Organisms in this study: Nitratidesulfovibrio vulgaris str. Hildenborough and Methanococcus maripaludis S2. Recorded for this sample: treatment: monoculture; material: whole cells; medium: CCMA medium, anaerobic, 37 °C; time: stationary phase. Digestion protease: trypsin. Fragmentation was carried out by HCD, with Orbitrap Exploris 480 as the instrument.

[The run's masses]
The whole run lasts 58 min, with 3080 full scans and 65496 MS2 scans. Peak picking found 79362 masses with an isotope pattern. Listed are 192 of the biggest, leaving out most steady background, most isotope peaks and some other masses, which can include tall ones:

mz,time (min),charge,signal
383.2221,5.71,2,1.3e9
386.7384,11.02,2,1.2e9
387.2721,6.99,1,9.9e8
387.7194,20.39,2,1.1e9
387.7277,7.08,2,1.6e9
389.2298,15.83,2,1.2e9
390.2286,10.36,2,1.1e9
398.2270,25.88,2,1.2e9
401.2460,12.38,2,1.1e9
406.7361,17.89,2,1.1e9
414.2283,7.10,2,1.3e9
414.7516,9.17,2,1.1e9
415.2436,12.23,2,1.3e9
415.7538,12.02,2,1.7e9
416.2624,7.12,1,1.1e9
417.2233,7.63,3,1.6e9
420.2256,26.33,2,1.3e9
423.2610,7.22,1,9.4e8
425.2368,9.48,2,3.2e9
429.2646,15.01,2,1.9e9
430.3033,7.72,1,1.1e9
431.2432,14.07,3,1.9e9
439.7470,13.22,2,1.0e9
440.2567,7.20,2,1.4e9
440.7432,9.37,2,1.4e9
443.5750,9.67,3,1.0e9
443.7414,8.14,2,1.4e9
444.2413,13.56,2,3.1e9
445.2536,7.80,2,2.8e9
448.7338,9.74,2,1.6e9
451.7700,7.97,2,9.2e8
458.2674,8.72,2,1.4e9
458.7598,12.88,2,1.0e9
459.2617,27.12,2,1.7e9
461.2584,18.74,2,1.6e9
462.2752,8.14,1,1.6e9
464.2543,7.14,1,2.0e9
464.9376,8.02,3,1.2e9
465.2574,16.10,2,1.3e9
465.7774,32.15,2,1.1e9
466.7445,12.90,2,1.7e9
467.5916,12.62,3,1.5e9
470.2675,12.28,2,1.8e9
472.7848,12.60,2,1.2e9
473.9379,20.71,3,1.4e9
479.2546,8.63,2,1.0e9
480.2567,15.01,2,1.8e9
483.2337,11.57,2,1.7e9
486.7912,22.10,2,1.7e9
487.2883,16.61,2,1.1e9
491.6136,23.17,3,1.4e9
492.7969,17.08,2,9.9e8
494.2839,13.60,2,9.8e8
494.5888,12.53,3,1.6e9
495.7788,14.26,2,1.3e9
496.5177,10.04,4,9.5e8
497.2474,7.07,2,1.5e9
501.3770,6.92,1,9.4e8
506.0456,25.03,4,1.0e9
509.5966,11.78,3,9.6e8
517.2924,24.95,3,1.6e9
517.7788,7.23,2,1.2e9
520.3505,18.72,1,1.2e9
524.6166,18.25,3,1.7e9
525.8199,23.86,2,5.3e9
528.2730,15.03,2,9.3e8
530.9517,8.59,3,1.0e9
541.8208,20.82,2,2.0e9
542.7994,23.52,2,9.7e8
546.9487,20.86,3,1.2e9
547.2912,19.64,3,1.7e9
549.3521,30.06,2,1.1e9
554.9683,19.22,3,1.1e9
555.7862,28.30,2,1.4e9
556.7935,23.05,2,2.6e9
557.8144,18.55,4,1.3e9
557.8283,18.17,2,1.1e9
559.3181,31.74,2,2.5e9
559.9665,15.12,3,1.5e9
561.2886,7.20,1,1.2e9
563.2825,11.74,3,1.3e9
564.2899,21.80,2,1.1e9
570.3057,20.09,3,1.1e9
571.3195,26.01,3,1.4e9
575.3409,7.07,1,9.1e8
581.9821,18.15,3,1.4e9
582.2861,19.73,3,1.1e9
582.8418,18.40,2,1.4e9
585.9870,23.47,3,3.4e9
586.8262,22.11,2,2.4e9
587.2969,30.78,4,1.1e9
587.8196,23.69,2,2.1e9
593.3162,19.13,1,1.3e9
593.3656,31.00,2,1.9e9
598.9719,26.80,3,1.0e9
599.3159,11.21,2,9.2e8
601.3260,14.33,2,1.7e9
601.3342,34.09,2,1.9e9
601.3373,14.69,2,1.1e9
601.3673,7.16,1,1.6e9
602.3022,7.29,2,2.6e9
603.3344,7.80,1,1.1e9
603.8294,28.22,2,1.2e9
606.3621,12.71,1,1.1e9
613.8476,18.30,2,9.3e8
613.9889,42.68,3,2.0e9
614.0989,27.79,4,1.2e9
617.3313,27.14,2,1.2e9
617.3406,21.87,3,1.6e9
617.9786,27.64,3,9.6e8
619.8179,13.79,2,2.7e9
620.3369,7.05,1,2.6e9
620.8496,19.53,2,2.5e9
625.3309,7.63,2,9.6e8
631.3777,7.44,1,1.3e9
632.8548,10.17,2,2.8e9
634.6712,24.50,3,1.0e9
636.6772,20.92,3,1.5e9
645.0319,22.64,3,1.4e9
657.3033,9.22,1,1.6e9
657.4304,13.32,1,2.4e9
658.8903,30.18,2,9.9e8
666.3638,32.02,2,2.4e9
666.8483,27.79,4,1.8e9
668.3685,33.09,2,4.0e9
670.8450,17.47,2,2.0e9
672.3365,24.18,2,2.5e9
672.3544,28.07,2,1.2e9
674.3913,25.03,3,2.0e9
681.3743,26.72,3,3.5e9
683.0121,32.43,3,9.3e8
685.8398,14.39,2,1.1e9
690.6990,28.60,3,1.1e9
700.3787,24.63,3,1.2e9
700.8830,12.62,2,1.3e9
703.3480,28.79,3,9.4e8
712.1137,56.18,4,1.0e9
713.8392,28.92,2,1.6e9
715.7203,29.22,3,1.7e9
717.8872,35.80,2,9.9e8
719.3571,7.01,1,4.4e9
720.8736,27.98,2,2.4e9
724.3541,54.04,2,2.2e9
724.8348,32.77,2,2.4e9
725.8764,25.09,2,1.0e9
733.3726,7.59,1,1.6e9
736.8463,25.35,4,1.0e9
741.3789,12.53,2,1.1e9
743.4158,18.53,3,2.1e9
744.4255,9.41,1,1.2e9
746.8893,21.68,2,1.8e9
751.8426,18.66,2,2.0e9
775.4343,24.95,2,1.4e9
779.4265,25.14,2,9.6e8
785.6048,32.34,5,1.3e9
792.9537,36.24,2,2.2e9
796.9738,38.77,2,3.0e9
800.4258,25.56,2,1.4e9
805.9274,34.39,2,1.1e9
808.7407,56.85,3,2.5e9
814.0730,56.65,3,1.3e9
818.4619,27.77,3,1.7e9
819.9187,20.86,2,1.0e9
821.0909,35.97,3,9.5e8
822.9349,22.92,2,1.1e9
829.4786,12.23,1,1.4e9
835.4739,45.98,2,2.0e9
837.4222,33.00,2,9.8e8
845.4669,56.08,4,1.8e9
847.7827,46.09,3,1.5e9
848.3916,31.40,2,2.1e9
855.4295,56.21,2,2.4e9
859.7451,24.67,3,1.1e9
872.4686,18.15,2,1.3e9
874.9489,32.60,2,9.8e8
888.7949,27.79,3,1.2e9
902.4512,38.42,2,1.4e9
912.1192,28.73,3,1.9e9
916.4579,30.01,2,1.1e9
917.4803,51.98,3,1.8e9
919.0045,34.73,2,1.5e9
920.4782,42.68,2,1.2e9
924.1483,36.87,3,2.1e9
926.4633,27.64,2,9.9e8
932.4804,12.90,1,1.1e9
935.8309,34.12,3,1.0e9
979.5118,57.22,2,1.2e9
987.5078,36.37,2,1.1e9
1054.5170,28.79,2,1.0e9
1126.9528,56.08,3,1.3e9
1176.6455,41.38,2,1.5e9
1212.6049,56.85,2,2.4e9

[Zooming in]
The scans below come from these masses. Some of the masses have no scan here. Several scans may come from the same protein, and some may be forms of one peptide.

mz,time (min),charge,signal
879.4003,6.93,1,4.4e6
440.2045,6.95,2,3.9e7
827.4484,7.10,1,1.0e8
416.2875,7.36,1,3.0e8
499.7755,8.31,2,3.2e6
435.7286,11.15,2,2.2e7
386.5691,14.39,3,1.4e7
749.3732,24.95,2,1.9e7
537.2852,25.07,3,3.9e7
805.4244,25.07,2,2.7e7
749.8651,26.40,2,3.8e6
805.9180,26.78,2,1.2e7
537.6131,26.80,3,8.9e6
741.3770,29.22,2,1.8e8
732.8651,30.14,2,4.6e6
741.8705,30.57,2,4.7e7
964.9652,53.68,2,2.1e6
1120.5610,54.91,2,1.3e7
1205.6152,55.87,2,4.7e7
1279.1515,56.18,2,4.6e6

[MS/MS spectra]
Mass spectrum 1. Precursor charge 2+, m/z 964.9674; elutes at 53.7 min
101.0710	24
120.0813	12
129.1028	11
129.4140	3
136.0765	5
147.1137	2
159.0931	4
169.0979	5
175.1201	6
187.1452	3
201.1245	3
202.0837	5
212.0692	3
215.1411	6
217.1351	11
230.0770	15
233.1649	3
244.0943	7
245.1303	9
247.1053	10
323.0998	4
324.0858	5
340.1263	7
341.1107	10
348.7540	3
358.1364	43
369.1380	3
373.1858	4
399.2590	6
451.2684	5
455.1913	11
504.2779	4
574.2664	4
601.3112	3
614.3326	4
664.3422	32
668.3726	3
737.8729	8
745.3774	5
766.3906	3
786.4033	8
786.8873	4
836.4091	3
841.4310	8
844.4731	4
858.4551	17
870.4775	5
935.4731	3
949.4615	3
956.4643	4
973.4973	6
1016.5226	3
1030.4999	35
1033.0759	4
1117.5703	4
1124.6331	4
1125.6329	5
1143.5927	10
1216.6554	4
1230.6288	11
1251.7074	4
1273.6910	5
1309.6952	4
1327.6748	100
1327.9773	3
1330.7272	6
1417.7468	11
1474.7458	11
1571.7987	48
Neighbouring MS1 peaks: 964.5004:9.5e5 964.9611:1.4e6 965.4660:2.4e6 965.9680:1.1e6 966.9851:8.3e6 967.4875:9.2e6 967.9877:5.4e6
Best candidate: NDQPFPSIGDLMYYLR
Posterior probability: 99%
Protein: Flavodoxin:Beta-lactamase-like (MMP1135, Q6LY56)
Fragment matches:
y(11)	1327.6748
y(13)	1571.7987
b(3)	358.1364
y(8)	1030.4999
y(11)++	664.3422
immonium Q	101.0710
y(6)	858.4551
b(2)	230.0770
immonium F	120.0813
PF-CO internal	217.1351
b(4)	455.1913
y(10)	1230.6288
y(12)	1474.7458
y(9)	1143.5927
b(3)-NH3	341.1107
PF internal	245.1303
y(12)++	737.8729
y(6)-NH3	841.4310
y(13)++	786.4033
b(3)-H2O	340.1263
DQ internal	244.0943
y(1)	175.1201
y(7)	973.4973
immonium Y	136.0765
y(5)	745.3774
y(3)	451.2684
a(2)	202.0837
y(4)	614.3326
b(9)	956.4643
QPF internal	373.1858
b(2)-H2O	212.0692
SI internal	201.1245

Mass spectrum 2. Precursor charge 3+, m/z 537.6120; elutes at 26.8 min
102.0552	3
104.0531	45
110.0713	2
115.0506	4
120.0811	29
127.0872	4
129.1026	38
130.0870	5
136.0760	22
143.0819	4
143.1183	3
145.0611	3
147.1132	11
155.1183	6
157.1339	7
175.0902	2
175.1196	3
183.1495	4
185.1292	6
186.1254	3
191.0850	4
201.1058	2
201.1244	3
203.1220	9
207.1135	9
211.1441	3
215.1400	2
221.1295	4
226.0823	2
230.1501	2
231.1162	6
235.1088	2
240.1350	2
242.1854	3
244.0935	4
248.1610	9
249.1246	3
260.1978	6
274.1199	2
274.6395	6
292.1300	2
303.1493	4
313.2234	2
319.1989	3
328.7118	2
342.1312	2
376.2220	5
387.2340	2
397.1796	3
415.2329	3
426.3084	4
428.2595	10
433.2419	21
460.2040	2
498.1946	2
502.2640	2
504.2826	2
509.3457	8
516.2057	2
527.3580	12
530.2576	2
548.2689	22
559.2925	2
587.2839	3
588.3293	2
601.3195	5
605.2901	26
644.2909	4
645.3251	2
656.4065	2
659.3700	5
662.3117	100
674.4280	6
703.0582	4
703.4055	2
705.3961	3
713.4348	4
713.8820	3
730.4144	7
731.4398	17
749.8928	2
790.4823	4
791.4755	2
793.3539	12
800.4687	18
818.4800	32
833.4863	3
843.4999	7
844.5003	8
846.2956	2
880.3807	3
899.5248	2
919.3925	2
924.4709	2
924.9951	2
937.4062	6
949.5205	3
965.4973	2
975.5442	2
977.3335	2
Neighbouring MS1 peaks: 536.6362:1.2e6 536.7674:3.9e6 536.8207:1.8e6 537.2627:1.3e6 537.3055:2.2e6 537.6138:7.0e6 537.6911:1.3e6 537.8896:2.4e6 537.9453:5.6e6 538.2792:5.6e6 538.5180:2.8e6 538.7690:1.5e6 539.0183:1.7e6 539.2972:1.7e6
Best candidate: KLALTFGSMGGN[Deamidated]GGATK
Posterior probability: 99%
Protein: Flavodoxin:Beta-lactamase-like (MMP1135, Q6LY56)
Fragment matches:
y(8)	662.3117
immonium M	104.0531
y(1)-H2O	129.1026
b(8)	818.4800
immonium F	120.0811
y(7)	605.2901
y(6)	548.2689
y(5)	433.2419
b(8)-H2O	800.4687
b(7)	731.4398
b(5)	527.3580
y(9)	793.3539
y(1)	147.1132
y(2)	248.1610
b(5)-H2O	509.3457
LA-CO internal	157.1339
LA internal	185.1292
y(6)++	274.6395
b(6)	674.4280
y(11)	937.4062
y(1)-NH3	130.0870
y(4)	376.2220
b(4)	426.3084
b(7)-H2O	713.4348
y(7)++	303.1493
TF-CO internal	221.1295
GG internal	115.0506
a(8)	790.4823
y(10)	880.3807
b(2)	242.1854
y(5)-H2O	415.2329
y(3)	319.1989
GS internal	145.0611
b(9)	949.5205
y(9)++	397.1796
y(7)-H2O	587.2839
TF internal	249.1246
y(11)-H2O++	460.2040
FGS internal	292.1300
b(3)	313.2234
b(6)-H2O++	328.7118
y(2)-H2O	230.1501
LT internal	215.1400
y(6)-H2O	530.2576
FGS-H2O internal	274.1199
y(11)-H2O	919.3925

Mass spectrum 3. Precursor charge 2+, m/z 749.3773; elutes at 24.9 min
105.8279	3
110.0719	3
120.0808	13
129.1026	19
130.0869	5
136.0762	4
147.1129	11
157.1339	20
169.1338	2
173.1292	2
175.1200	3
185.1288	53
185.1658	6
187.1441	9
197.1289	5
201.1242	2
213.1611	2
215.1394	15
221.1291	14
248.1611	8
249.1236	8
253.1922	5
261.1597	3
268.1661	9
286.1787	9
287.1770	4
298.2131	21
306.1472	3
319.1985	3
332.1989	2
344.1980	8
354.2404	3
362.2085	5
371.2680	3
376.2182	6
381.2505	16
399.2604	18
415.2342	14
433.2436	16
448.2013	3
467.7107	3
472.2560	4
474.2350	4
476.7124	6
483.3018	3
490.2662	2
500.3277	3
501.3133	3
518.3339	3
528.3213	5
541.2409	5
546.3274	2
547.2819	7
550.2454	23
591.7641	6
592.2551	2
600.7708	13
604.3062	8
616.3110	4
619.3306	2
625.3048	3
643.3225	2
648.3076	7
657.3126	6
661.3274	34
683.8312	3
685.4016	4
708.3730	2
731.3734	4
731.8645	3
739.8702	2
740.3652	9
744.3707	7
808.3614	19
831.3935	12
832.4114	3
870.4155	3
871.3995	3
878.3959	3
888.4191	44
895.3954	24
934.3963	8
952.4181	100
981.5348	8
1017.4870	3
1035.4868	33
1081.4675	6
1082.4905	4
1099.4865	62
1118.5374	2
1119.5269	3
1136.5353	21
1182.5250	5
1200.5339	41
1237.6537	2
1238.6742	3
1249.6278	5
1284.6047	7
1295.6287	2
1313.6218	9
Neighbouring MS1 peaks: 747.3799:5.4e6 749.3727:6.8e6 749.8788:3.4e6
Relative to scan 2, the neutral mass is about 113.07 Da lighter. Shared peaks include scan 2's y(1), y(2), y(3), y(4) and y(5).
Best candidate: LALTFGSM[Oxidation]GGNGGATK
Posterior probability: 99%
Protein: Flavodoxin:Beta-lactamase-like (MMP1135, Q6LY56)
Fragment matches:
y(11)	952.4181
y(12)	1099.4865
b(2)	185.1288
y(11)-CH4SO	888.4191
y(13)	1200.5339
y(8)	661.3274
y(12)-CH4SO	1035.4868
y(10)	895.3954
y(12)++	550.2454
y(13)-CH4SO	1136.5353
b(3)	298.2131
a(2)	157.1339
y(1)-H2O	129.1026
y(9)	808.3614
b(4)	399.2604
y(5)	433.2436
b(4)-H2O	381.2505
LT internal	215.1394
TF-CO internal	221.1291
y(5)-H2O	415.2342
immonium F	120.0808
y(13)++	600.7708
y(10)-CH4SO	831.3935
y(1)	147.1129
LT-CO internal	187.1441
p-H2O++	740.3652
ALT internal	286.1787
ALT-H2O internal	268.1661
y(14)	1313.6218
y(7)	604.3062
LTF-H2O internal	344.1980
y(2)	248.1611
TF internal	249.1236
y(14)-H2O++	648.3076
y(6)	547.2819
y(11)++	476.7124
y(13)-H2O++	591.7641
y(4)	376.2182
y(12)-H2O	1081.4675
y(14)++	657.3126
LT-H2O internal	197.1289
y(12)-H2O++	541.2409
y(14)-CH4SO	1249.6278
b(5)-H2O	528.3213
LTF internal	362.2085
y(13)-H2O	1182.5250
y(1)-NH3	130.0869
a(5)	518.3339
y(11)-H2O++	467.7107
y(10)++	448.2013
a(4)	371.2680
y(3)	319.1985
y(15)-H2O++	683.8312
TFG internal	306.1472
y(8)-H2O	643.3225
b(5)	546.3274
y(13)-NH3++	592.2551

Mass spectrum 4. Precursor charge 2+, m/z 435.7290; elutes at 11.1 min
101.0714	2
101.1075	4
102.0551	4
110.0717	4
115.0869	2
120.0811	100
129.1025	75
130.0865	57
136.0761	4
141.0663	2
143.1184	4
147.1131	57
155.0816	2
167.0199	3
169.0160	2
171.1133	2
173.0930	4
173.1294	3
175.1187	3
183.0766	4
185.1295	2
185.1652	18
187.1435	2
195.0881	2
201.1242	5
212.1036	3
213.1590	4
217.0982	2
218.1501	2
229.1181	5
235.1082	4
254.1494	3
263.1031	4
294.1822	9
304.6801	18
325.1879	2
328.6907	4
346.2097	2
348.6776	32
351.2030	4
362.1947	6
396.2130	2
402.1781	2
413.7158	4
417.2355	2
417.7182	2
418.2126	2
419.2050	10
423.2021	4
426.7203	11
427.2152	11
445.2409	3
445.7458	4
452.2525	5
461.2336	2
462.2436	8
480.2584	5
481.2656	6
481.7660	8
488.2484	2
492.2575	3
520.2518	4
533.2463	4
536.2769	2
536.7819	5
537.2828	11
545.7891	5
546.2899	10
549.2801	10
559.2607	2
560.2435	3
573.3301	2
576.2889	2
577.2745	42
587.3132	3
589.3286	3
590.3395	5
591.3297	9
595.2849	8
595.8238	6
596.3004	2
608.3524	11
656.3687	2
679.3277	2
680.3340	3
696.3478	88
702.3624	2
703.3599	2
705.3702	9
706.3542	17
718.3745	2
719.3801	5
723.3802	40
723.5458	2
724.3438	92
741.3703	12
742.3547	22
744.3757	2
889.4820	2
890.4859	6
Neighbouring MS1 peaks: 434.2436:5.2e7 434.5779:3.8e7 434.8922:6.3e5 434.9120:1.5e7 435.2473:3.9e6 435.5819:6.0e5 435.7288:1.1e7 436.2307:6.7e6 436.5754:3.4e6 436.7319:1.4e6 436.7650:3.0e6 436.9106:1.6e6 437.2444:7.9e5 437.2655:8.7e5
Best candidate: FDRTGFK
Posterior probability: 99%
Protein: Flavodoxin:Beta-lactamase-like (MMP1135, Q6LY56)
Fragment matches:
immonium F	120.0811
b(6)	724.3438
a(6)	696.3478
y(1)-H2O	129.1025
y(1)	147.1131
y(1)-NH3	130.0865
b(5)	577.2745
y(6)	723.3802
y(5)++	304.6801
y(6)-NH3	706.3542
p-NH3++	427.2152
p-H2O++	426.7203
y(5)	608.3524
a(5)	549.2801
b(3)	419.2050
y(6)-H2O	705.3702
y(2)	294.1822
y(5)-NH3	591.3297
RTGF internal	462.2436
y(6)++	362.1947
y(4)	452.2525
y(5)-H2O	590.3395
b(4)	520.2518
a(2)	235.1082
y(3)	351.2030
immonium K	101.1075
b(2)	263.1031
b(5)-NH3	560.2435
a(4)	492.2575
b(5)-H2O	559.2607
b(3)-NH3	402.1781
Probably co-isolated: LVEAGLEKDQAK (3+), giving b(2) 213.1590, y(2) 218.1501, y(3) 346.2097, y(4) 461.2336, y(5) 589.3286, y(6) 718.3745

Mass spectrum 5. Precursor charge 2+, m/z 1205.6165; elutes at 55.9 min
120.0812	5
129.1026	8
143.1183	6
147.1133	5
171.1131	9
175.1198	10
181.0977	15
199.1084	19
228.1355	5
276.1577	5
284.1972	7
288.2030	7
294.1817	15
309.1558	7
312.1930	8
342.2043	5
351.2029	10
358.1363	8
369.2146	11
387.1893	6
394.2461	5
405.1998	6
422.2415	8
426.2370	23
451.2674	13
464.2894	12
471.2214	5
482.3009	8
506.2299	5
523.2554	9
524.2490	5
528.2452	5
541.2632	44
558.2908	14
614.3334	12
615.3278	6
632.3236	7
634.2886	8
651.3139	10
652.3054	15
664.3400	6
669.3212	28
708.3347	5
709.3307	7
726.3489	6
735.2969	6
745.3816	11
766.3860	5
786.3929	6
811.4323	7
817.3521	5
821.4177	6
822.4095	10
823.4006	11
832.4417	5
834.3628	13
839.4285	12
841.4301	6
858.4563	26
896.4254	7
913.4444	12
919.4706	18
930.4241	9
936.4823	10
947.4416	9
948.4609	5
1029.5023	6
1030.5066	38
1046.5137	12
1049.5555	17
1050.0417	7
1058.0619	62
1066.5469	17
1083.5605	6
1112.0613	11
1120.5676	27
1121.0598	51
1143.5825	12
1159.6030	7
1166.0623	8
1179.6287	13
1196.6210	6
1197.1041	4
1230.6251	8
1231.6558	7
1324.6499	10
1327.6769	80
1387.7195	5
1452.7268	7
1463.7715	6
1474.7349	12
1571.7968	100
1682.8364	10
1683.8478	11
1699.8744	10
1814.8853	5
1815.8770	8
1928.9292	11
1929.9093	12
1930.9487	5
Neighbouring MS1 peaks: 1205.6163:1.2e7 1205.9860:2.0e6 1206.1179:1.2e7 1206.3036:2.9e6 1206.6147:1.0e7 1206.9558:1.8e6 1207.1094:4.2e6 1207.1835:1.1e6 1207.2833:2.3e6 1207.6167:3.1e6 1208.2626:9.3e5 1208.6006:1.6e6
Compared with scan 1, the neutral mass is about 481.30 Da heavier. Recurring here: scan 1's y(8), y(9), y(10), y(11), y(11)++, y(12), y(13) and y(13)++. Moved by the same mass: that scan's b(3) to 839.4285 (b(8) here), b(4) to 936.4823 (b(9) here).
Best candidate: GIPTINDQPFPSIGDLMYYLR
Posterior probability: 99%
Protein: Flavodoxin:Beta-lactamase-like (MMP1135, Q6LY56)
Fragment matches:
y(13)	1571.7968
y(11)	1327.6769
y(19)++ iso1	1121.0598
PTIND internal	541.2632
y(8)	1030.5066
PTINDQ internal	669.3212
y(19)++	1120.5676
y(6)	858.4563
PTIN internal	426.2370
PT internal	199.1084
PT-H2O internal	181.0977
IPT-H2O internal	294.1817
y(3)	451.2674
y(4)	614.3334
y(9)	1143.5825
b(8)	839.4285
b(5)-H2O	464.2894
y(12)	1474.7349
b(4)	369.2146
y(5)	745.3816
y(16)	1928.9292
y(14)-NH3 iso1	1683.8478
y(19)-NH3++	1112.0613
y(1)	175.1198
y(14)	1699.8744
b(9)	936.4823
b(4)-H2O	351.2029
y(14)-NH3	1682.8364
b(8)-NH3	822.4095
b(2)	171.1131
IPT internal	312.1930
NDQ internal	358.1363
y(15) iso1	1815.8770
y(10)	1230.6251
b(5)	482.3009
y(2)	288.2030
a(8)	811.4323
p-H2O++	1196.6210
y(6)-NH3	841.4301
a(2)	143.1183
y(13)++	786.3929
b(10)	1083.5605
y(11)++	664.3400
b(8)-H2O	821.4177
immonium F	120.0812
y(15)	1814.8853
IN internal	228.1355
INDQ internal	471.2214
p-NH3++	1197.1041

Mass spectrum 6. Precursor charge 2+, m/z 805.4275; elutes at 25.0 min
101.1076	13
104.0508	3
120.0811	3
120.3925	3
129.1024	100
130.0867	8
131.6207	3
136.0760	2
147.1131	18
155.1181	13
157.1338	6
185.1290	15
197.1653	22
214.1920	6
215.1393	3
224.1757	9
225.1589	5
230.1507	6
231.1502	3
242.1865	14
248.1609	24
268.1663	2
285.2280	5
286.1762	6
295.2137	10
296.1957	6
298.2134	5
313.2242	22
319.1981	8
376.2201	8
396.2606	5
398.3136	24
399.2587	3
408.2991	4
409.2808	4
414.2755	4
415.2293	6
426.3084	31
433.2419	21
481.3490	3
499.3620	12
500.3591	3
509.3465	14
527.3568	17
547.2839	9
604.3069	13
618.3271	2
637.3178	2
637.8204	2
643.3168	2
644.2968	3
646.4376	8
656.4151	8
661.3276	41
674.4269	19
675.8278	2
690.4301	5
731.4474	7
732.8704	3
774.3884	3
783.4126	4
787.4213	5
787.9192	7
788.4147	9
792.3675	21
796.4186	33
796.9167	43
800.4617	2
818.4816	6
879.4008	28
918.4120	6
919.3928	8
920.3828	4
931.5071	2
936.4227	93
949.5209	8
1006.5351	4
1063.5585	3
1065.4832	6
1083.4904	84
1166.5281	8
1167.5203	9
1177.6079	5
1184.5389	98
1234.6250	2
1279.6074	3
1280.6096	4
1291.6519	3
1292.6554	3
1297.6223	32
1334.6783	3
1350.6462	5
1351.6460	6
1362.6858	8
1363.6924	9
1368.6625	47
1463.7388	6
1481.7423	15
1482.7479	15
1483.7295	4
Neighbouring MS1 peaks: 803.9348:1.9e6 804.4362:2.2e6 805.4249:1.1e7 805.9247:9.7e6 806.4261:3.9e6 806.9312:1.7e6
Against scan 2, this peptide measures about 0.97 Da lighter. Shared peaks include scan 2's b(7), b(8), b(9), y(1), y(2), y(3), y(4) and y(5). Moved by the same mass: scan 2's y(6) to 547.2839, y(7) to 604.3069, y(8) to 661.3276, y(9) to 792.3675, y(10) to 879.4008.
Best candidate: KLALTFGSMGGNGGATK
Posterior probability: 99%
Protein: Flavodoxin:Beta-lactamase-like (MMP1135, Q6LY56)
Fragment matches:
y(1)-H2O	129.1024
y(13)	1184.5389
y(11)	936.4227
y(12)	1083.4904
y(15)	1368.6625
p-NH3++	796.9167
y(8)	661.3276
p-H2O++	796.4186
y(14)	1297.6223
b(4)	426.3084
y(10)	879.4008
y(2)	248.1609
a(4)	398.3136
b(3)	313.2242
y(9)	792.3675
y(5)	433.2419
b(6)	674.4269
y(1)	147.1131
b(5)	527.3568
LA internal	185.1290
y(16) iso1	1482.7479
y(16)	1481.7423
b(2)	242.1865
b(5)-H2O	509.3465
y(7)	604.3069
a(1)	101.1076
a(5)	499.3620
b(3)-H2O	295.2137
b(2)-H2O	224.1757
y(6)	547.2839
y(13)-NH3	1167.5203
b(15) iso1	1363.6924
b(15)	1362.6858
b(9)	949.5209
y(13)-H2O	1166.5281
b(6)-H2O	656.4151
y(11)-NH3	919.3928
y(3)	319.1981
y(1)-NH3	130.0867
y(4)	376.2201
b(7)	731.4474
a(2)	214.1920
ALT internal	286.1762
y(11)-H2O	918.4120
y(12)-H2O	1065.4832
b(8)	818.4816
b(16)	1463.7388
y(5)-H2O	415.2293
y(2)-H2O	230.1507
y(15)-NH3	1351.6460
LA-CO internal	157.1338
b(3)-NH3	296.1957
b(2)-NH3	225.1589
y(15)-H2O	1350.6462
LAL internal	298.2134
b(12)	1177.6079
a(3)	285.2280
b(4)-NH3	409.2808
b(4)-H2O	408.2991
y(14)-H2O iso1	1280.6096
b(10)	1006.5351
b(14) iso1	1292.6554
immonium M	104.0508
b(14)	1291.6519
y(8)-NH3	644.2968
immonium F	120.0811
LT internal	215.1393
LALT internal	399.2587
b(11)	1063.5585
y(14)-H2O	1279.6074
y(8)-H2O	643.3168
ALT-H2O internal	268.1663
b(13)	1234.6250
b(9)-H2O	931.5071
b(14)-NH3++	637.8204
b(8)-H2O	800.4617
b(14)-H2O++	637.3178
y(15)-H2O++	675.8278

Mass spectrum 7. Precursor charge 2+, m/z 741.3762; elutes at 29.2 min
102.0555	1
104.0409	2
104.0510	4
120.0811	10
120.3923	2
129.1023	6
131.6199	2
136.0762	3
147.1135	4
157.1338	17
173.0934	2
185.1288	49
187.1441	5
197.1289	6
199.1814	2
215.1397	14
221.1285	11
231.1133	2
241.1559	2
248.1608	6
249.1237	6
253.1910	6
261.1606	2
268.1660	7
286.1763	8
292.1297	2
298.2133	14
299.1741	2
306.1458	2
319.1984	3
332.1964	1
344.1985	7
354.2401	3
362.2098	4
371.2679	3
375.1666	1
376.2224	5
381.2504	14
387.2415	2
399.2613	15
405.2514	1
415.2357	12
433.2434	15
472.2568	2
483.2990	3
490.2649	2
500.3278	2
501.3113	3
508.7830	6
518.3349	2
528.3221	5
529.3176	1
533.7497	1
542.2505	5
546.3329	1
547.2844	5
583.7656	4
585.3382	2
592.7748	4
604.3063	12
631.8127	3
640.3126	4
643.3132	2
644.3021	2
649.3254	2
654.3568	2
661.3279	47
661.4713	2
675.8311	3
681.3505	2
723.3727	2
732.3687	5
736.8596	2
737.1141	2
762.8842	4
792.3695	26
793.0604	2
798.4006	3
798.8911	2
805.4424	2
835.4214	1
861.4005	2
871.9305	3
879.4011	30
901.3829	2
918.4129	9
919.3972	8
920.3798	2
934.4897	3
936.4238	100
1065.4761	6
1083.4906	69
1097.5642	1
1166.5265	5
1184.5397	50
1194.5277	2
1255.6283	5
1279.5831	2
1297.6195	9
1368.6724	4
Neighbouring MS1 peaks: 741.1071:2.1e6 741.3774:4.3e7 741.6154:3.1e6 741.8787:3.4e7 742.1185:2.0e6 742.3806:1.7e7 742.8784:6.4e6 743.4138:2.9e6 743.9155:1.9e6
Compared with scan 3, this peptide measures about 16.00 Da lighter. Recurring here: scan 3's y(1), y(2), y(3), y(4), y(5), y(6), y(7) and y(8). Shifted by that mass, divided by the ion's charge: that scan's y(9) to 792.3695, y(10) to 879.4011, y(11) to 936.4238, y(12) to 1083.4906, y(12)++ to 542.2505.
Best candidate: LALTFGSMGGNGGATK
Posterior probability: 99%
Protein: Flavodoxin:Beta-lactamase-like (MMP1135, Q6LY56)
Fragment matches:
y(11)	936.4238
y(12)	1083.4906
y(13)	1184.5397
b(2)	185.1288
y(8)	661.3279
y(10)	879.4011
y(9)	792.3695
a(2)	157.1338
y(5)	433.2434
b(4)	399.2613
LT internal	215.1397
b(4)-H2O	381.2504
b(3)	298.2133
y(7)	604.3063
y(5)-H2O	415.2357
TF-CO internal	221.1285
immonium F	120.0811
y(14)	1297.6195
y(11)-H2O	918.4129
ALT internal	286.1763
y(11)-NH3	919.3972
ALT-H2O internal	268.1660
LTF-H2O internal	344.1985
y(1)-H2O	129.1023
y(2)	248.1608
LT-H2O internal	197.1289
TF internal	249.1237
y(12)-H2O	1065.4761
b(5)-H2O	528.3221
y(4)	376.2224
LT-CO internal	187.1441
y(12)++	542.2505
y(6)	547.2844
y(13)-H2O	1166.5265
p-H2O++	732.3687
y(1)	147.1135
y(14)-H2O++	640.3126
y(13)-H2O++	583.7656
y(13)++	592.7748
y(15)	1368.6724
immonium M	104.0510
LTF internal	362.2098
a(4)	371.2679
y(3)	319.1984
y(15)-H2O++	675.8311
FGS internal	292.1297
a(5)	518.3349
TFG internal	306.1458
y(8)-NH3	644.3021
TF-H2O internal	231.1133
AT internal	173.0934
b(6)-H2O	585.3382
y(8)-H2O	643.3132
b(5)	546.3329

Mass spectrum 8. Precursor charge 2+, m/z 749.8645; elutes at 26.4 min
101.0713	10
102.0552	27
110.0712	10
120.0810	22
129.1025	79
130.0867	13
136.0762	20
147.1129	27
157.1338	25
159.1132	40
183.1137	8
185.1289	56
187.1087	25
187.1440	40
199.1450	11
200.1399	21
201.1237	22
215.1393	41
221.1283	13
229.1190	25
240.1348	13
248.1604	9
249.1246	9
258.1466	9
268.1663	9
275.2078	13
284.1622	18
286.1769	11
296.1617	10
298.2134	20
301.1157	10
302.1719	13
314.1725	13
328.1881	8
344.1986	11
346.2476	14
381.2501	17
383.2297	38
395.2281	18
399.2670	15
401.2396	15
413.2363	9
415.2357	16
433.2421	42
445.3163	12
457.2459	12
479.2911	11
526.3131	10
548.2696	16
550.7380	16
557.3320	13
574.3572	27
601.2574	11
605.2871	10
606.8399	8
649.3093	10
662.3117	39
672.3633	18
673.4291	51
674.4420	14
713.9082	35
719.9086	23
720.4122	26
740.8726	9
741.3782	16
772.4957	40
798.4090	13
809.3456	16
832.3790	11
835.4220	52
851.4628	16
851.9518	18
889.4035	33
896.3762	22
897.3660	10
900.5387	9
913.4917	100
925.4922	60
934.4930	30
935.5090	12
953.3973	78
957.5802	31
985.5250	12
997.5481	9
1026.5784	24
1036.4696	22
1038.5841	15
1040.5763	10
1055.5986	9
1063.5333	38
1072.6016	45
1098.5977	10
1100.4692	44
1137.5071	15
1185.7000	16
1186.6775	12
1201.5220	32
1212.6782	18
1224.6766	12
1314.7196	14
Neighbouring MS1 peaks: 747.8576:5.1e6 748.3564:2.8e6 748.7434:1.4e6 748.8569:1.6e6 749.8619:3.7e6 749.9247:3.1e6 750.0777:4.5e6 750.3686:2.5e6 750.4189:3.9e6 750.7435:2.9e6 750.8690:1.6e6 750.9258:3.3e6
Against scan 3, the neutral mass is about 0.97 Da heavier. Recurring here: that scan's b(2), b(3), b(4), y(1), y(2) and y(5). Shifted by that mass: scan 3's y(6) to 548.2696, y(7) to 605.2871, y(8) to 662.3117, y(9) to 809.3456, y(10) to 896.3762.
Best candidate: LALTFGSM[Oxidation]GGN[Deamidated]GGATK
Posterior probability: 99%
Protein: Flavodoxin:Beta-lactamase-like (MMP1135, Q6LY56)
Fragment matches:
y(1)-H2O	129.1025
y(11)	953.3973
b(2)	185.1289
y(12)	1100.4692
y(5)	433.2421
y(8)	662.3117
y(11)-CH4SO	889.4035
y(13)	1201.5220
y(1)	147.1129
a(2)	157.1338
y(10)	896.3762
y(12)-CH4SO	1036.4696
immonium F	120.0810
b(3)	298.2134
b(7)-H2O	672.3633
b(4)-H2O	381.2501
y(5)-H2O	415.2357
y(9)	809.3456
y(6)	548.2696
y(12)++	550.7380
b(4)	399.2670
y(3)-NH3	302.1719
y(1)-NH3	130.0867
y(13)++	601.2574
y(10)-CH4SO	832.3790
ALT internal	286.1769
y(7)	605.2871
N[Deamidated]GGA internal	301.1157
y(2)	248.1604
ALT-H2O internal	268.1663

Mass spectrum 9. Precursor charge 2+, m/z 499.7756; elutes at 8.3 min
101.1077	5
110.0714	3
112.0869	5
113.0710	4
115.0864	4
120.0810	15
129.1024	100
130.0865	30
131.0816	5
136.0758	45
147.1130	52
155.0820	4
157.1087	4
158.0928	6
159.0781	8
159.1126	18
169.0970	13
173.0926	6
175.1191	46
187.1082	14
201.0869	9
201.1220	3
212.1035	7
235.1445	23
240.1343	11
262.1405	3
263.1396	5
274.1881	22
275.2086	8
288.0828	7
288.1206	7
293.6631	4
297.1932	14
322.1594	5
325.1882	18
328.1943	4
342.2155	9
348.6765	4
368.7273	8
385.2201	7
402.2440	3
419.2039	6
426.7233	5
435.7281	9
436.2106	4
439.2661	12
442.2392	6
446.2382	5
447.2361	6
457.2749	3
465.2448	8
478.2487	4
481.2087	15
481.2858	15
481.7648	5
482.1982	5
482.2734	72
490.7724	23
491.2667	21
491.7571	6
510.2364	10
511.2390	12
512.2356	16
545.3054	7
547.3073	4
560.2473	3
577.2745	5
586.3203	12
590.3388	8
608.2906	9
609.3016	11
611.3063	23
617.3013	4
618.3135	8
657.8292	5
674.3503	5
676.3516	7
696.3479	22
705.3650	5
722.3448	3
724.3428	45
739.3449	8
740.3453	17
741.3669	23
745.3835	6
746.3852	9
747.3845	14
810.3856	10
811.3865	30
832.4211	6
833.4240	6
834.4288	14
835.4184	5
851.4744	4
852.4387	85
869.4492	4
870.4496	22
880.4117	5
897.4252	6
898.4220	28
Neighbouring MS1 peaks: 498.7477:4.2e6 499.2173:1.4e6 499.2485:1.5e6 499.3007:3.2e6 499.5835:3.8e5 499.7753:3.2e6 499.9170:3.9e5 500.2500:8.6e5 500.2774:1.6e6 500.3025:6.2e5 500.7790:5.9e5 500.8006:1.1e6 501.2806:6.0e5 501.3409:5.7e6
Against scan 4, the neutral mass is about 128.09 Da heavier. Shared peaks include scan 4's b(3), b(5), b(6) and y(1). Moved by the same mass, divided by the ion's charge: that scan's y(5)++ to 368.7273 (y(6)++ here), y(6) to 851.4744 (y(7) here).
Best candidate: FDRTGFKK
Posterior probability: 80%
Protein: Flavodoxin:Beta-lactamase-like (MMP1135, Q6LY56), if the peptide is right
Fragment matches:
y(1)-H2O	129.1024
b(7)	852.4387
y(1)	147.1130
b(6)	724.3428
y(1)-NH3	130.0865
p-H2O++	490.7724
a(6)	696.3479
p-NH3++	491.2667
immonium F	120.0810
b(7)-H2O	834.4288
y(6)++	368.7273
y(2)	275.2086
b(3)	419.2039
immonium R-NH3	112.0869
b(5)	577.2745
immonium K	101.1077
b(7)-NH3	835.4184
b(7)++	426.7233
y(7)	851.4744
b(5)-NH3	560.2473

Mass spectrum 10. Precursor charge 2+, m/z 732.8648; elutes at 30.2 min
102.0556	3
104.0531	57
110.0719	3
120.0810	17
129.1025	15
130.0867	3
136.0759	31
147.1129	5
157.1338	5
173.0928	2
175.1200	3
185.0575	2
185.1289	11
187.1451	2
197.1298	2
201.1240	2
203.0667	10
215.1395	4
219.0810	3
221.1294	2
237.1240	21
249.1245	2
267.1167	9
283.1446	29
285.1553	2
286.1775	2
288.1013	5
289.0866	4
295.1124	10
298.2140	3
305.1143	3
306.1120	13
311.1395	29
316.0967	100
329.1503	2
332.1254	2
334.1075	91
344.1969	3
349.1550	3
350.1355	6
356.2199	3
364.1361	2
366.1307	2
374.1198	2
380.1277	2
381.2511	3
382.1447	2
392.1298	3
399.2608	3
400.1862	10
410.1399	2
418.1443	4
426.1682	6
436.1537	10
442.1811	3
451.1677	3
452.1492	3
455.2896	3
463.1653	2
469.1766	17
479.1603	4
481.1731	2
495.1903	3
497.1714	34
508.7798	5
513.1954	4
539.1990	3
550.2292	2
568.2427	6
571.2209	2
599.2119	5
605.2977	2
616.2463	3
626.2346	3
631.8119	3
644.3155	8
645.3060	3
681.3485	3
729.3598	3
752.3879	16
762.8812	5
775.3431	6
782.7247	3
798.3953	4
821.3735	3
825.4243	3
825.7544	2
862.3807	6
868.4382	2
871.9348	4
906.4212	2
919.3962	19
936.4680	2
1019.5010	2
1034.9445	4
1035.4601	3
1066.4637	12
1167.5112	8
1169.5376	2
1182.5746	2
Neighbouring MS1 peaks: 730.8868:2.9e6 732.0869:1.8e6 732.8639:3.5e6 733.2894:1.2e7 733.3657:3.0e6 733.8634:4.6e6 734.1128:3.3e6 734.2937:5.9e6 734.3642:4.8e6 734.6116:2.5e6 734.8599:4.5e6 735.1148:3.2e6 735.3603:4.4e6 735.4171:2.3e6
Best candidate: LALTFGSMGGN[Ammonia-loss]GGATK
Posterior probability: 35%
Protein: Flavodoxin:Beta-lactamase-like (MMP1135, Q6LY56), if the peptide is right
Fragment matches:
immonium M	104.0531
y(11)	919.3962
immonium F	120.0810
y(1)-H2O	129.1025
y(12)	1066.4637
b(2)	185.1289
y(13)	1167.5112
y(10)	862.3807
y(9)	775.3431
y(1)	147.1129
a(2)	157.1338
b(4)	399.2608
y(1)-NH3	130.0867
b(4)-H2O	381.2511
b(3)	298.2140

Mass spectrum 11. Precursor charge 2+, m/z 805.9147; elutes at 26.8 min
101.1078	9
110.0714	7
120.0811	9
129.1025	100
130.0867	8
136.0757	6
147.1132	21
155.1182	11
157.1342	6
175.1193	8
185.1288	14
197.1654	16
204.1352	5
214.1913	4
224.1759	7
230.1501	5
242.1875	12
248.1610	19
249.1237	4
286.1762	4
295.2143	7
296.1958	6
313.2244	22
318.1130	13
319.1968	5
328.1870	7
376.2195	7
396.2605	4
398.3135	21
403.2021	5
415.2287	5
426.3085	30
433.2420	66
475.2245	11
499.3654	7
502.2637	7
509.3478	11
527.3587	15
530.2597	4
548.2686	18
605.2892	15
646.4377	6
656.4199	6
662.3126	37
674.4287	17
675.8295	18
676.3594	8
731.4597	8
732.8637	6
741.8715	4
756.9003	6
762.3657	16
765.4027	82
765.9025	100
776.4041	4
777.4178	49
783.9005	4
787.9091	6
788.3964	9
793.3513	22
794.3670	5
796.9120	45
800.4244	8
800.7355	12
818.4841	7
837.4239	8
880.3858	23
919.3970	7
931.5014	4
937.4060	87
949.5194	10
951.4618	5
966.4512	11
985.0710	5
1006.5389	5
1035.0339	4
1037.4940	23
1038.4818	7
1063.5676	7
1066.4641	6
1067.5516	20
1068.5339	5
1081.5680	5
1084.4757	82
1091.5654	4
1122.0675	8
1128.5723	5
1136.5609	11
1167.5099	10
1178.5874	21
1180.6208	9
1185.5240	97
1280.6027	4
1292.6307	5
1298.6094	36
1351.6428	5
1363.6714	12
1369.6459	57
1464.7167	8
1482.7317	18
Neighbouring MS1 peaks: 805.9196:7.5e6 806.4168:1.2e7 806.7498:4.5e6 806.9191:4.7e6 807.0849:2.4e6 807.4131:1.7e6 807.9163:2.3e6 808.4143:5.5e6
Same neutral mass as scan 2, at another charge and at about the same time. Recurring here: scan 2's y(4), y(5), y(6), y(7), y(8), y(9), y(10) and y(11).
Best candidate: KLALTFGSMGGN[Deamidated]GGATK
Posterior probability: 99%
Protein: Flavodoxin:Beta-lactamase-like (MMP1135, Q6LY56)
Fragment matches:
y(1)-H2O	129.1025
y(13)	1185.5240
y(11)	937.4060
y(12)	1084.4757
y(5)	433.2420
y(15)	1369.6459
p-H2O++	796.9120
y(8)	662.3126
y(14)	1298.6094
b(4)	426.3085
y(10)	880.3858
y(9)	793.3513
b(3)	313.2244
b(12)	1178.5874
y(1)	147.1132
a(4)	398.3135
y(2)	248.1610
y(6)	548.2686
y(16)	1482.7317
b(6)	674.4287
b(5)	527.3587
y(7)	605.2892
LA internal	185.1288
b(2)	242.1875
b(15)	1363.6714
b(5)-H2O	509.3478
b(9)	949.5194
y(13)-H2O	1167.5099
a(1)	101.1078
immonium F	120.0811
b(16)	1464.7167
y(1)-NH3	130.0867
b(8)	818.4841
b(3)-H2O	295.2143
a(5)	499.3654
y(4)	376.2195
y(11)-H2O	919.3970
b(11)	1063.5676
b(2)-H2O	224.1759
b(6)-H2O	656.4199
b(16)++	732.8637
y(12)-H2O	1066.4641
LA-CO internal	157.1342
b(3)-NH3	296.1958
y(5)-H2O	415.2287
y(15)-H2O	1351.6428
y(3)	319.1968
y(2)-H2O	230.1501
b(14)	1292.6307
b(10)	1006.5389
y(6)-H2O	530.2597
a(2)	214.1913
TF internal	249.1237
y(16)++	741.8715
y(14)-H2O	1280.6027
b(9)-H2O	931.5014
ALT internal	286.1762

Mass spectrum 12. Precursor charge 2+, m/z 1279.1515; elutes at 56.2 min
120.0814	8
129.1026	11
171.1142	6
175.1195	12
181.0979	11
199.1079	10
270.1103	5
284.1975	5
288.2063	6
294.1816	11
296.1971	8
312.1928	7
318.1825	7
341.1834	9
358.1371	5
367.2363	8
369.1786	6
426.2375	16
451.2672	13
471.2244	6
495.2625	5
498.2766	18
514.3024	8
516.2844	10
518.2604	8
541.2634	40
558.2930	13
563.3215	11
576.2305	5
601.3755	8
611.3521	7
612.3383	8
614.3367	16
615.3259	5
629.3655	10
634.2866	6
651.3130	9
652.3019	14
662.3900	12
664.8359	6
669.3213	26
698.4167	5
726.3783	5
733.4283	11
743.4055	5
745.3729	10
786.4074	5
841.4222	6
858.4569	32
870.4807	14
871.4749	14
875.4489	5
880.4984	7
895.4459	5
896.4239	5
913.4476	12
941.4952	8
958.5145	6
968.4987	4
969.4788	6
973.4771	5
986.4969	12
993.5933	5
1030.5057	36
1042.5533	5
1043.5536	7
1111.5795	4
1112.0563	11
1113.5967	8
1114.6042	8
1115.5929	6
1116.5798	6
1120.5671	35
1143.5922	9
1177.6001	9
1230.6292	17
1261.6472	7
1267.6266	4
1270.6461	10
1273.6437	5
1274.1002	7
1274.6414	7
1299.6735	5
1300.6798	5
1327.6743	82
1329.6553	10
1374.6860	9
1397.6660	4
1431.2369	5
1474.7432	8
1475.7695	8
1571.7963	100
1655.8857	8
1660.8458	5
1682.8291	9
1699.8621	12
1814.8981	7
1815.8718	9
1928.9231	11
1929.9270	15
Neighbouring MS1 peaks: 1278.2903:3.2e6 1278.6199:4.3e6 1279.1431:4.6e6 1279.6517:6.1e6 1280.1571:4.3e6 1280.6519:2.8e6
Compared with scan 5, the neutral mass is about 147.07 Da heavier. Recurring here: that scan's y(8), y(9), y(12), y(13), y(13)++, y(15), y(16) and y(19)++. Moved by the same mass: scan 5's b(2) to 318.1825 (b(3) here), b(4) to 516.2844 (b(5) here), b(5) to 629.3655 (b(6) here), b(8) to 986.4969 (b(9) here), b(10) to 1230.6292 (b(11) here).
Best candidate: FGIPTINDQPFPSIGDLMYYLR
Posterior probability: 99%
Protein: Flavodoxin:Beta-lactamase-like (MMP1135, Q6LY56)
Fragment matches:
y(13)	1571.7963
b(12)	1327.6743
PTIND internal	541.2634
y(8)	1030.5057
y(19)++	1120.5671
y(6)	858.4569
PTINDQ internal	669.3213
b(5)-H2O	498.2766
b(11)	1230.6292
y(4)	614.3367
PTIN internal	426.2375
y(16) iso1	1929.9270
y(3)	451.2672
y(1)	175.1195
b(9)	986.4969
y(16)	1928.9231
IPT-H2O internal	294.1816
PT-H2O internal	181.0979
y(19)-NH3++	1112.0563
PT internal	199.1079
y(5)	745.3729
b(6)	629.3655
b(5)	516.2844
p-NH3++	1270.6461
y(9)	1143.5922
b(16)-NH3	1682.8291
y(12)	1474.7432
a(6)	601.3755
immonium F	120.0814
y(15)	1814.8981
IPT internal	312.1928
b(6)-H2O	611.3521
b(3)	318.1825
b(8)-NH3	841.4222
y(2)	288.2063
INDQ internal	471.2244
b(9)-NH3	969.4788
GI internal	171.1142
b(7)-NH3	726.3783
a(12) iso1	1300.6798
y(7)	973.4771
b(7)	743.4055
NDQ internal	358.1371
a(12)	1299.6735
y(13)++	786.4074
b(9)-H2O	968.4987
b(13)-NH3	1397.6660

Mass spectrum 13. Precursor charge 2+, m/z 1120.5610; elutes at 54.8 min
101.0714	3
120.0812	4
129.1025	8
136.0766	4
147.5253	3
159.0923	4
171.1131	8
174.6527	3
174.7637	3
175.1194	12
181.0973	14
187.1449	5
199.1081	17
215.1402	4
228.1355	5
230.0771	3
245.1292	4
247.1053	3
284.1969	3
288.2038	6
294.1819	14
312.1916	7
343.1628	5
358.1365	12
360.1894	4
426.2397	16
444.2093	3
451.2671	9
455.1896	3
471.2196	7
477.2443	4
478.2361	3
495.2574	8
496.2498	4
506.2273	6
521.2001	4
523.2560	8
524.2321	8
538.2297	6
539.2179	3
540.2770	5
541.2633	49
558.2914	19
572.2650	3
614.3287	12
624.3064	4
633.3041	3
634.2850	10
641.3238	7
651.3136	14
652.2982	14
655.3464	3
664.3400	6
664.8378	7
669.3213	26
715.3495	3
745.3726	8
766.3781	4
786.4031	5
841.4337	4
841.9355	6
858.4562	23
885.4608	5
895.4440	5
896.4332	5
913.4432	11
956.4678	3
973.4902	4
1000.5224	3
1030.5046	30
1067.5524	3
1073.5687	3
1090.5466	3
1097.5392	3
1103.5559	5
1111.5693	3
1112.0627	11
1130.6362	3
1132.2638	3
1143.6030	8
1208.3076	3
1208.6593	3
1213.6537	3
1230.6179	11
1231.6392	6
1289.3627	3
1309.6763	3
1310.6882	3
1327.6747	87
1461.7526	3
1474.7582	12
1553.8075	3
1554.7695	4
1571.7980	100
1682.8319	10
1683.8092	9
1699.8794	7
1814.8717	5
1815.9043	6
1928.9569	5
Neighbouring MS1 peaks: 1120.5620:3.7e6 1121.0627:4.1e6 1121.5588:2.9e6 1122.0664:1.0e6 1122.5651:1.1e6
Against scan 5, this peptide measures about 170.11 Da lighter. Recurring here: scan 5's y(8), y(10), y(11), y(11)++, y(12), y(13), y(13)++ and y(15). Shifted by that mass: that scan's b(4) to 199.1081 (b(2) here), b(5) to 312.1916 (b(3) here), b(8) to 669.3213 (b(6) here), b(9) to 766.3781 (b(7) here), b(10) to 913.4432 (b(8) here).
Best candidate: PTINDQPFPSIGDLMYYLR
Posterior probability: 99%
Protein: Flavodoxin:Beta-lactamase-like (MMP1135, Q6LY56)
Fragment matches:
y(13)	1571.7980
y(11)	1327.6747
b(5)	541.2633
y(8)	1030.5046
b(6)	669.3213
y(6)	858.4562
b(2)	199.1081
b(4)	426.2397
b(2)-H2O	181.0973
b(6)-NH3	652.2982
b(6)-H2O	651.3136
b(3)-H2O	294.1819
y(1)	175.1194
y(12)	1474.7582
NDQ internal	358.1365
y(4)	614.3287
y(10)	1230.6179
b(8)	913.4432
y(14)-NH3	1682.8319
y(3)	451.2671
y(5)	745.3726
a(2)	171.1131
b(5)-H2O	523.2560
b(5)-NH3	524.2321
y(11)++ iso1	664.8378
b(3)	312.1916
INDQ internal	471.2196
a(6)	641.3238
y(2)	288.2038
y(11)++	664.3400
IND internal	343.1628
y(13)++	786.4031
TI-CO internal	187.1449
IN internal	228.1355
y(15)	1814.8717
TI internal	215.1402
immonium F	120.0812
b(7)	766.3781
immonium Y	136.0766
y(6)-NH3	841.4337
y(13)-NH3	1554.7695
PF internal	245.1292
y(7)	973.4902
immonium Q	101.0714
a(3)	284.1969
y(11)-H2O iso1	1310.6882
TIND internal	444.2093
y(11)-H2O	1309.6763
NDQP internal	455.1896
b(10)	1097.5392
ND internal	230.0771

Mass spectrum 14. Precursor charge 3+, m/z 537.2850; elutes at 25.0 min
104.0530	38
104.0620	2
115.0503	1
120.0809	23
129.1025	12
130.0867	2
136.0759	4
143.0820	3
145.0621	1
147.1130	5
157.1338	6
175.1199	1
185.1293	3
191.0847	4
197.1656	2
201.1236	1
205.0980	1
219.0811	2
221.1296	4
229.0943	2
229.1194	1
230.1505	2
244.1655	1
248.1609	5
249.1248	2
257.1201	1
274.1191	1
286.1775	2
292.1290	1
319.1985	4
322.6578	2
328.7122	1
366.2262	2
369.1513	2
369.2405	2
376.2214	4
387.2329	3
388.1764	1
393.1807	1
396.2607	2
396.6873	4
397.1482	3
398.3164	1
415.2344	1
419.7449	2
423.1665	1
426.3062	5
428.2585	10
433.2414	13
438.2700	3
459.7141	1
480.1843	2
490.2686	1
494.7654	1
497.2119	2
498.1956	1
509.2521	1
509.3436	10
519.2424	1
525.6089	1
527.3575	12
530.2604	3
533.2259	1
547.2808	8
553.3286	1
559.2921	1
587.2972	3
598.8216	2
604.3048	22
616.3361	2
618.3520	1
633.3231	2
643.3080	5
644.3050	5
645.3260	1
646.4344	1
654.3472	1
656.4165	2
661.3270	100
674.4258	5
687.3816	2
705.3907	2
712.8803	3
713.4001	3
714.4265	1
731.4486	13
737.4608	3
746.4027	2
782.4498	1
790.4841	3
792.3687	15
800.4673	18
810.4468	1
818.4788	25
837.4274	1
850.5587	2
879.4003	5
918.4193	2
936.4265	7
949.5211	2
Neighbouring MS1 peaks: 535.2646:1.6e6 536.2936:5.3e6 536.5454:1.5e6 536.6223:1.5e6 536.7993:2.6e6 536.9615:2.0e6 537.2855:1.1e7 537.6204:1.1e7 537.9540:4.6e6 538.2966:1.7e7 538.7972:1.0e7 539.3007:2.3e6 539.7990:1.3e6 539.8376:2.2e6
Same neutral mass as scan 6, at another charge and at about the same time. The peaks in common include scan 6's y(4), y(5), y(6), y(7), y(8), y(9), y(10) and y(11).
Best candidate: KLALTFGSMGGNGGATK
Posterior probability: 99%
Protein: Flavodoxin:Beta-lactamase-like (MMP1135, Q6LY56)
Fragment matches:
y(8)	661.3270
immonium M	104.0530
b(8)	818.4788
immonium F	120.0809
y(7)	604.3048
b(8)-H2O	800.4673
y(9)	792.3687
y(5)	433.2414
b(7)	731.4486
y(1)-H2O	129.1025
b(5)	527.3575
b(5)-H2O	509.3436
y(6)	547.2808
y(11)	936.4265
LA-CO internal	157.1338
b(4)	426.3062
y(2)	248.1609
y(8)-NH3	644.3050
b(6)	674.4258
y(1)	147.1130
y(10)	879.4003
y(4)	376.2214
y(9)++	396.6873
SM-CO internal	191.0847
y(3)	319.1985
TF-CO internal	221.1296
LA internal	185.1293
y(6)-NH3	530.2604
a(8)	790.4841
y(11)-H2O	918.4193
b(9)	949.5211
TF internal	249.1248
b(7)++	366.2262
y(1)-NH3	130.0867
ALT internal	286.1775
SM internal	219.0811
GGN internal	229.0943
b(6)-H2O	656.4165
y(8)-NH3++	322.6578
y(2)-H2O	230.1505
TFGS internal	393.1807
FG internal	205.0980
b(10)-H2O++	494.7654
GG internal	115.0503
a(4)	398.3164
b(7)-NH3	714.4265
GS internal	145.0621
b(6)-H2O++	328.7122
y(11)-H2O++	459.7141
y(5)-H2O	415.2344
FGS-H2O internal	274.1191
a(6)	646.4344
y(9)-NH3++	388.1764
FGS internal	292.1290

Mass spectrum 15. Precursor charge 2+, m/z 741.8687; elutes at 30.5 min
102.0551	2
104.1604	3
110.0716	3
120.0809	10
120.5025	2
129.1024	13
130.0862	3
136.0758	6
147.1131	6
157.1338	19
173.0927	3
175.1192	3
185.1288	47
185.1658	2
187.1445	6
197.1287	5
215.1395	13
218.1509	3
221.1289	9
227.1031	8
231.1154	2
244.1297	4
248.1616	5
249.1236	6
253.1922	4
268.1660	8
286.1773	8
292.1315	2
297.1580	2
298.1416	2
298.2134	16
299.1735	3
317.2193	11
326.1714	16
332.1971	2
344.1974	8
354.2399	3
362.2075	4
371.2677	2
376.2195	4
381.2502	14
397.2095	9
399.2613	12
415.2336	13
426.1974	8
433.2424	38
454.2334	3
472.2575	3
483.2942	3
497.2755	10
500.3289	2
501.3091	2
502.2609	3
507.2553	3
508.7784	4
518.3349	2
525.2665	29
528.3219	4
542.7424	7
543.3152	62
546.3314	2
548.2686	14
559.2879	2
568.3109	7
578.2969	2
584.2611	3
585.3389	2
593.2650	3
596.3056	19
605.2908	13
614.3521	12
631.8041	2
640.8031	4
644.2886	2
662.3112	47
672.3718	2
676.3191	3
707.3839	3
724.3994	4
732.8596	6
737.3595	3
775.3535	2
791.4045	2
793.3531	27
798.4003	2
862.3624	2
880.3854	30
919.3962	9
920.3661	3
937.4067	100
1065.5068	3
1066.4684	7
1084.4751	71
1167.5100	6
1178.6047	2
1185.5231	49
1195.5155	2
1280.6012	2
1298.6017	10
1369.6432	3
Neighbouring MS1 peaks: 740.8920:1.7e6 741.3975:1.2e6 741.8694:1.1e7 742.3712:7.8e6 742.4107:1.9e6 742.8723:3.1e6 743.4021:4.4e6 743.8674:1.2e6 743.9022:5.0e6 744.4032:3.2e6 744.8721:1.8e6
Against scan 7, this peptide measures about 0.98 Da heavier. Recurring here: scan 7's b(2), b(3), b(4), b(5), y(1), y(2), y(4) and y(5). Moved by the same mass: scan 7's y(6) to 548.2686, y(7) to 605.2908, y(8) to 662.3112, y(9) to 793.3531, y(10) to 880.3854.
Best candidate: LALTFGSMGGN[Deamidated]GGATK
Posterior probability: 99%
Protein: Flavodoxin:Beta-lactamase-like (MMP1135, Q6LY56)
Fragment matches:
y(11)	937.4067
y(12)	1084.4751
y(13)	1185.5231
y(8)	662.3112
b(2)	185.1288
y(5)	433.2424
y(10)	880.3854
y(9)	793.3531
a(2)	157.1338
b(3)	298.2134
y(6)	548.2686
b(4)-H2O	381.2502
y(7)	605.2908
y(5)-H2O	415.2336
LT internal	215.1395
y(1)-H2O	129.1024
b(4)	399.2613
y(14)	1298.6017
immonium F	120.0809
y(11)-H2O	919.3962
TF-CO internal	221.1289
ALT internal	286.1773
LTF-H2O internal	344.1974
ALT-H2O internal	268.1660
y(12)-H2O	1066.4684
y(12)++	542.7424
LT-CO internal	187.1445
p-H2O++	732.8596
y(1)	147.1131
TF internal	249.1236
y(13)-H2O	1167.5100
y(2)	248.1616
LT-H2O internal	197.1287
y(4)	376.2195
y(14)-H2O++	640.8031
b(5)-H2O	528.3219
LTF internal	362.2075
y(13)++	593.2650
y(15)-H2O++	676.3191
y(15)	1369.6432
y(13)-H2O++	584.2611
AT internal	173.0927
y(1)-NH3	130.0862
a(5)	518.3349
b(5)	546.3314
b(7)-H2O	672.3718
b(6)-H2O	585.3389
a(4)	371.2677
y(14)-H2O	1280.6012
FGS internal	292.1315
TF-H2O internal	231.1154

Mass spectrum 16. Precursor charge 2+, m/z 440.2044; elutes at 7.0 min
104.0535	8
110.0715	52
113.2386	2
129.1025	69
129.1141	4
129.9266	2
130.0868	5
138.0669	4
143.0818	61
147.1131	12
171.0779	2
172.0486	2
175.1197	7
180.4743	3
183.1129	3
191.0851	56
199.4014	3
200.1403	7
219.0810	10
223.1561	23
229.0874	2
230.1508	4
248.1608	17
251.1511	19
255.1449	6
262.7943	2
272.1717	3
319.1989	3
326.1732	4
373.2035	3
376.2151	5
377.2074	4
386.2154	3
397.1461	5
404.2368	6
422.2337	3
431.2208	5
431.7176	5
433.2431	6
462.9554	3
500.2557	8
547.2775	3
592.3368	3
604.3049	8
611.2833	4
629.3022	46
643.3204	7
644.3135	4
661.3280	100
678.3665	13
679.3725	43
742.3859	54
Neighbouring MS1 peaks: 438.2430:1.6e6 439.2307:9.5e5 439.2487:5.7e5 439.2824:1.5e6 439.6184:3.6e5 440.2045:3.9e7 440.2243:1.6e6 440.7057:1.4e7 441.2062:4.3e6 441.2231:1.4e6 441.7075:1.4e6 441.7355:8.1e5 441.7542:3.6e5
Against scan 7, the neutral mass is about 602.34 Da lighter. Shared peaks include that scan's y(1), y(2), y(3), y(4), y(5), y(6), y(7) and y(8).
Best candidate: SMGGNGGATK
Posterior probability: 99%
Protein: Flavodoxin:Beta-lactamase-like (MMP1135, Q6LY56)
Fragment matches:
y(8)	661.3280
y(1)-H2O	129.1025
a(2)	191.0851
y(2)	248.1608
y(1)	147.1131
b(2)	219.0810
immonium M	104.0535
y(7)	604.3049
y(8)-H2O	643.3204
y(5)	433.2431
y(1)-NH3	130.0868
y(4)	376.2151
y(2)-H2O	230.1508
y(3)	319.1989
y(6)	547.2775

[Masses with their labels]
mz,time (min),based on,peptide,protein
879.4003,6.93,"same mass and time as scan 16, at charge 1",SMGGNGGATK,Flavodoxin:Beta-lactamase-like (Q6LY56)
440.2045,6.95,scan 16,SMGGNGGATK,Flavodoxin:Beta-lactamase-like (Q6LY56)
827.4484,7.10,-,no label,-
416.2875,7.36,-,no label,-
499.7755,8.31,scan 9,FDRTGFKK (uncertain),"Flavodoxin:Beta-lactamase-like (Q6LY56), if the peptide is right"
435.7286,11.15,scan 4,FDRTGFK,Flavodoxin:Beta-lactamase-like (Q6LY56)
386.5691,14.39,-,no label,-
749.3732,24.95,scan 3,LALTFGSM[Oxidation]GGNGGATK,Flavodoxin:Beta-lactamase-like (Q6LY56)
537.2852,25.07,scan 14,KLALTFGSMGGNGGATK,Flavodoxin:Beta-lactamase-like (Q6LY56)
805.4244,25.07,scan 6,KLALTFGSMGGNGGATK,Flavodoxin:Beta-lactamase-like (Q6LY56)
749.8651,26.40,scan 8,LALTFGSM[Oxidation]GGN[Deamidated]GGATK,Flavodoxin:Beta-lactamase-like (Q6LY56)
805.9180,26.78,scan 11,KLALTFGSMGGN[Deamidated]GGATK,Flavodoxin:Beta-lactamase-like (Q6LY56)
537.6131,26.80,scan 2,KLALTFGSMGGN[Deamidated]GGATK,Flavodoxin:Beta-lactamase-like (Q6LY56)
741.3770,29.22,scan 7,LALTFGSMGGNGGATK,Flavodoxin:Beta-lactamase-like (Q6LY56)
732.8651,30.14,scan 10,LALTFGSMGGN[Ammonia-loss]GGATK (only a guess),"Flavodoxin:Beta-lactamase-like (Q6LY56), if the peptide is right"
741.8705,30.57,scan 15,LALTFGSMGGN[Deamidated]GGATK,Flavodoxin:Beta-lactamase-like (Q6LY56)
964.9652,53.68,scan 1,NDQPFPSIGDLMYYLR,Flavodoxin:Beta-lactamase-like (Q6LY56)
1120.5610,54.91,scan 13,PTINDQPFPSIGDLMYYLR,Flavodoxin:Beta-lactamase-like (Q6LY56)
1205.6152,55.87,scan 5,GIPTINDQPFPSIGDLMYYLR,Flavodoxin:Beta-lactamase-like (Q6LY56)
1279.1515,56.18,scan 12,FGIPTINDQPFPSIGDLMYYLR,Flavodoxin:Beta-lactamase-like (Q6LY56)

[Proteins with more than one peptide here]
- Scans 1, 2, 3, 4, 5, 6, 7, 8, 11, 12, 13, 14, 15 and 16: 8 peptides of Flavodoxin:Beta-lactamase-like (MMP1135, Q6LY56). These scans cover residues 314-335 and 339-362 of its 406 residues. Scans 9 and 10 may belong here too.